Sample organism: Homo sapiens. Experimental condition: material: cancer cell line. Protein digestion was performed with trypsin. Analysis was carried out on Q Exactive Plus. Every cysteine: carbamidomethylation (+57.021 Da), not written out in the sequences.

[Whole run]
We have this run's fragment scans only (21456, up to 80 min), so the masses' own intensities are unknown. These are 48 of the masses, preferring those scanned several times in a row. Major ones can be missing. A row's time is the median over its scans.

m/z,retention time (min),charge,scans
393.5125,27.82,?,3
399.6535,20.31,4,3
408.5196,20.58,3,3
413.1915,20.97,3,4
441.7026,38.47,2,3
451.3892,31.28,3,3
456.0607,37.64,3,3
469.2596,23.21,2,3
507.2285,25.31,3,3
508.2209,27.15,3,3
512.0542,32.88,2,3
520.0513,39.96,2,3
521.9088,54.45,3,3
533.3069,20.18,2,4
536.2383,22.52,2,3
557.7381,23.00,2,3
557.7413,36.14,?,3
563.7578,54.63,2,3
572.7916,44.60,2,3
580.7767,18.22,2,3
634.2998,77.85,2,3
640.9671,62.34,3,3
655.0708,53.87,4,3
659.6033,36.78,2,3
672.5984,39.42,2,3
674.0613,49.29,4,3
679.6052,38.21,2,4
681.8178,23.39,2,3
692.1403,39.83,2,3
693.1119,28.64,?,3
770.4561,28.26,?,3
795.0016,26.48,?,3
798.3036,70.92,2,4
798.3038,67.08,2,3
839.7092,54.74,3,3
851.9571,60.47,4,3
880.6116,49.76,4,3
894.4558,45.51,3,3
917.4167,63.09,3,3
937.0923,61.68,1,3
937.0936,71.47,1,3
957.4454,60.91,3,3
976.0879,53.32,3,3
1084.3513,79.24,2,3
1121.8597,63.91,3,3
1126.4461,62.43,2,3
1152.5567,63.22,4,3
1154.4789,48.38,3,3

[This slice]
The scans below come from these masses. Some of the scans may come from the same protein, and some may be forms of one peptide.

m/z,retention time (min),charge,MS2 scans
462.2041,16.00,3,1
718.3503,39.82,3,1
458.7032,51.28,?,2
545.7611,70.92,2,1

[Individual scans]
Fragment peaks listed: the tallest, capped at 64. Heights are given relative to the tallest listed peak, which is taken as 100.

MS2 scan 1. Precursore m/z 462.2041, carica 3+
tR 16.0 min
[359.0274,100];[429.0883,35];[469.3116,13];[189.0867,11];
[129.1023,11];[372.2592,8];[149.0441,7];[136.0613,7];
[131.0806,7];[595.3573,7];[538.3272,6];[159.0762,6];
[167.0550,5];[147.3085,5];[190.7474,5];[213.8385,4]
Labelled peaks: y3 (372.2592), y4 (469.3116), b2 (159.0762), y1-H2O (129.1023), y5-H3PO4 (538.3272), y6-H3PO4 (595.3573), a2 (131.0806)
Best hit: ASEDTTSGS[+79.9663]PPKK (confidence 80%)

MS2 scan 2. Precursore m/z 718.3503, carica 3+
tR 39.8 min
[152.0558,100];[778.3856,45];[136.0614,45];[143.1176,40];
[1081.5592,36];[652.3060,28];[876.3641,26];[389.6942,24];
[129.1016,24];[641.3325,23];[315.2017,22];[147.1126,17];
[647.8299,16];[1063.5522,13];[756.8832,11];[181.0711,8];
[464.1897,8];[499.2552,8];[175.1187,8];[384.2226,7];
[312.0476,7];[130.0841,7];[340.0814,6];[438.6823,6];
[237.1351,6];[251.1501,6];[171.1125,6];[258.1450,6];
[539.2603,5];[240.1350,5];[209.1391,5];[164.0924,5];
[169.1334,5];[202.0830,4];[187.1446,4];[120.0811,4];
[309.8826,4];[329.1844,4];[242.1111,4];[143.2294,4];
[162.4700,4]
Labelled peaks: y1 (147.1126), y3 (315.2017), y8 (876.3641), y8²⁺ (438.6823), b2 (171.1125), b3 (258.1450), b4 (329.1844), b11 (1081.5592), y1-H2O (129.1016), y1-NH3 (130.0841), y4-H3PO4 (384.2226), y4-H2O (464.1897), y5-H3PO4 (499.2552), y7-H3PO4 (641.3325), y8-H3PO4 (778.3856), y8-H3PO4²⁺ (389.6942), y15-H3PO4²⁺ (756.8832), b3-H2O (240.1350), b11-H2O (1063.5522), a2 (143.1176), internal SN (202.0830), internal HV-CO (209.1391), internal HV (237.1351), internal LH (251.1501)
Best hit: GISATLHVTSNPVHAADS[+79.9663]PAK (confidence 99%)

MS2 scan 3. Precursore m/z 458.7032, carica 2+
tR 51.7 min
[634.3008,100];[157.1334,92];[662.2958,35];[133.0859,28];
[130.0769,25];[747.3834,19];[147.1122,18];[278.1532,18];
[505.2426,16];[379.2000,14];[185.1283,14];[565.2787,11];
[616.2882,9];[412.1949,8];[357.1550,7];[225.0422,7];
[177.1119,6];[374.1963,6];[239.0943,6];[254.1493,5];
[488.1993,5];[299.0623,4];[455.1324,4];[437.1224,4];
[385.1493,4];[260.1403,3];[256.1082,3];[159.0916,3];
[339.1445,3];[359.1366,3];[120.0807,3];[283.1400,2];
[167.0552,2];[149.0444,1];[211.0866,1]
Labelled peaks: y1 (147.1122), y2 (278.1532), y3 (379.2000), y4 (565.2787), y4²⁺ (283.1400), b2 (185.1283), y2-H2O (260.1403), y5-H3PO4 (634.3008), y6-H3PO4 (747.3834), y6-H3PO4²⁺ (374.1963), b3-H3PO4 (254.1493), a2 (157.1334), internal S[+79.9663]WT-H2O (437.1224), internal S[+79.9663]WT (455.1324), Imm-W (159.0916)
Best hit: AIS[+79.9663]WTMK (confidence 99%)

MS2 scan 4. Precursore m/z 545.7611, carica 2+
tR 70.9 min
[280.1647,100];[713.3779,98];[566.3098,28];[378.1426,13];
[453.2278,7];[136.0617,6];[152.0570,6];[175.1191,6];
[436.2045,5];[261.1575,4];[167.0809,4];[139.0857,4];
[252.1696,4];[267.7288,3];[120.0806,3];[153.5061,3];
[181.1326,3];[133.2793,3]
Labelled peaks: y1 (175.1191), y3 (453.2278), y4 (566.3098), y5 (713.3779), b3 (378.1426), y3-NH3 (436.2045), b2-H3PO4 (167.0809), b3-H3PO4 (280.1647), internal LF (261.1575), Imm-F (120.0806)
Best hit: S[+79.9663]PLFIFMR (confidence 99%)

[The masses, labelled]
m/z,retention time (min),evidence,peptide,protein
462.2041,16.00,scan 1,ASEDTTSGS[+79.9663]PPKK (uncertain),"API5, if the peptide is right"
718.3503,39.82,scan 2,GISATLHVTSNPVHAADS[+79.9663]PAK,NFRKB
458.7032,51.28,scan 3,AIS[+79.9663]WTMK,SAMSN1
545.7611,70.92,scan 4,S[+79.9663]PLFIFMR,BCL2L11